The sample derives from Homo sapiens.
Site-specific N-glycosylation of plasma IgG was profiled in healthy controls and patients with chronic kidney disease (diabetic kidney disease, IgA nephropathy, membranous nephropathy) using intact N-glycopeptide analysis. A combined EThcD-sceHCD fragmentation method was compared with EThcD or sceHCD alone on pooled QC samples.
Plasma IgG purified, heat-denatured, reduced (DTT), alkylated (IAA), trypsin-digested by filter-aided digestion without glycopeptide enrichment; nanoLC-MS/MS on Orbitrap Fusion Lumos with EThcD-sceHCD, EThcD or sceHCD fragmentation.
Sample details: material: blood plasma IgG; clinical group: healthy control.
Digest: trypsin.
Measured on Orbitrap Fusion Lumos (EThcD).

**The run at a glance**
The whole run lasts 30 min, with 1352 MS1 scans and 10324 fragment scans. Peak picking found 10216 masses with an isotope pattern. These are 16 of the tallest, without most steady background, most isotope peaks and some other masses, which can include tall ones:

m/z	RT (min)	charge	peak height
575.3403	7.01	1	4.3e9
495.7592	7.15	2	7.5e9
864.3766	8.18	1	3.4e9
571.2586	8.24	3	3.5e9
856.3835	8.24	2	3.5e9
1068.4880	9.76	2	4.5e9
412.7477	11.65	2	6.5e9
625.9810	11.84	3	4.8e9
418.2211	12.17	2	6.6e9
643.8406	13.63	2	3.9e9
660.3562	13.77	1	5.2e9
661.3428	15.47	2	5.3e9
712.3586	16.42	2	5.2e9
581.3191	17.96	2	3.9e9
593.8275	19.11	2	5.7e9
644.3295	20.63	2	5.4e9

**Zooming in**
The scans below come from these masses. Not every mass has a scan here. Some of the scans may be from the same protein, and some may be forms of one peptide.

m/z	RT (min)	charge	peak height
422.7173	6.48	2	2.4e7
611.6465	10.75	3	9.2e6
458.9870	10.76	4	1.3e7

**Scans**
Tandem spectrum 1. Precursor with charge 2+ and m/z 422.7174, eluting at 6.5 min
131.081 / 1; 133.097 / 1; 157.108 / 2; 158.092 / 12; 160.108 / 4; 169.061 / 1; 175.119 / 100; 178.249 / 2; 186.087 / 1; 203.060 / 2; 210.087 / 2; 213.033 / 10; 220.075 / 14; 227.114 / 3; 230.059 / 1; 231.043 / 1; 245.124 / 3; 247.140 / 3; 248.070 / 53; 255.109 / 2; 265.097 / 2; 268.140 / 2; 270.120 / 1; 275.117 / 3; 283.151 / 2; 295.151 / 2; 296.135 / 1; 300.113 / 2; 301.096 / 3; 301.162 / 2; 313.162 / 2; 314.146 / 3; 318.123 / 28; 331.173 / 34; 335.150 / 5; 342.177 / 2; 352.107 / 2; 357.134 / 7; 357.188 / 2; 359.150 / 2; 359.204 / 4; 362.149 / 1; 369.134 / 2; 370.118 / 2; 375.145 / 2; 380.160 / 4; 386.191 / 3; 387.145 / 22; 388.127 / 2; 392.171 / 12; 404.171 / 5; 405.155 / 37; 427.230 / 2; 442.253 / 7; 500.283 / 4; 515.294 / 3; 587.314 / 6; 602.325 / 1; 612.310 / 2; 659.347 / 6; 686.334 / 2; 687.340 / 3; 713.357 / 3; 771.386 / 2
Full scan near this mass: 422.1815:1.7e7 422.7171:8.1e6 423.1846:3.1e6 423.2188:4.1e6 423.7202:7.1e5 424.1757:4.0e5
Annotation: y1 +R = 175.119; y3 +PS = 359.204; y5 +GV = 515.294; y6 +S = 602.325; y7 +G = 659.347; z4 = 442.253; z8 = 771.386; b2 +GQ = 186.087; c8 = 687.340; y1-H2O = 157.108; y2-NH3 = 245.124; y3-NH3 = 342.177; z2+H = 247.140; z5+H = 500.283; z6+H = 587.314; b2-NH3 = 169.061; c8-H = 686.334; a2 = 158.092
Candidate: GQGSGVPSR
Confidence in the match: very high
From: Immunoglobulin lambda variable 5-37 (IGLV5-37, A0A075B6J1) (or a close relative)

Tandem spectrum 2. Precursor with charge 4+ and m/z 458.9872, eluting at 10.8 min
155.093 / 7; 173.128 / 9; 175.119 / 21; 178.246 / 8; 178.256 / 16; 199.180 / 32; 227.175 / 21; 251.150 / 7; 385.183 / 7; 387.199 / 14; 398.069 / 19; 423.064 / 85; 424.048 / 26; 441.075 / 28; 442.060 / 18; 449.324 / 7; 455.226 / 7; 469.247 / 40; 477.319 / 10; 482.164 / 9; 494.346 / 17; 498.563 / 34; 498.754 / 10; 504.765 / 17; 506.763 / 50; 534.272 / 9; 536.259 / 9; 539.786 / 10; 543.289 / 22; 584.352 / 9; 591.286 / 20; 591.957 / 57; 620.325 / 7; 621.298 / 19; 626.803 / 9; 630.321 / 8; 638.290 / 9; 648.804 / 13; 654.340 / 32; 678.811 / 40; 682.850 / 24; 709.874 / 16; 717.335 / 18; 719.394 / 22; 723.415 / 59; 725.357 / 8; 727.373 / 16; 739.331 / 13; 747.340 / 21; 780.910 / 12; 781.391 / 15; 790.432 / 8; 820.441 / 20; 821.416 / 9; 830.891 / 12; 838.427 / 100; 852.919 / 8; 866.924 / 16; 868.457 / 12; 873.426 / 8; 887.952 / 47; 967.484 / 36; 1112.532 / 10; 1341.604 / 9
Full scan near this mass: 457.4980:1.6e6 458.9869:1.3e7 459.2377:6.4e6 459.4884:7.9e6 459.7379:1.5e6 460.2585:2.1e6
Annotation: y1 +R = 175.119; y3 +PD = 387.199; y5 +GV = 543.289; y6 +S = 630.321; y7 +P = 727.373; c8 = 967.484; c11++ +RPS = 654.340; c12++ +G = 682.850; c14++ +VP = 780.910; c15++ +D = 838.427; z8+H = 868.457
Candidate: LMIYEVSNRPSGVPDR
Confidence in the match: high
From: Immunoglobulin lambda variable 2-18 (IGLV2-18, A0A075B6J9)

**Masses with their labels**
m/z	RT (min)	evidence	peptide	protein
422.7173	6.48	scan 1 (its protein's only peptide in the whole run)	GQGSGVPSR	IGLV5-37 (or a close relative) (rests on one peptide)
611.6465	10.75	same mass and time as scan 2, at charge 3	LMIYEVSNRPSGVPDR	IGLV2-18
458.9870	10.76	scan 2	LMIYEVSNRPSGVPDR	IGLV2-18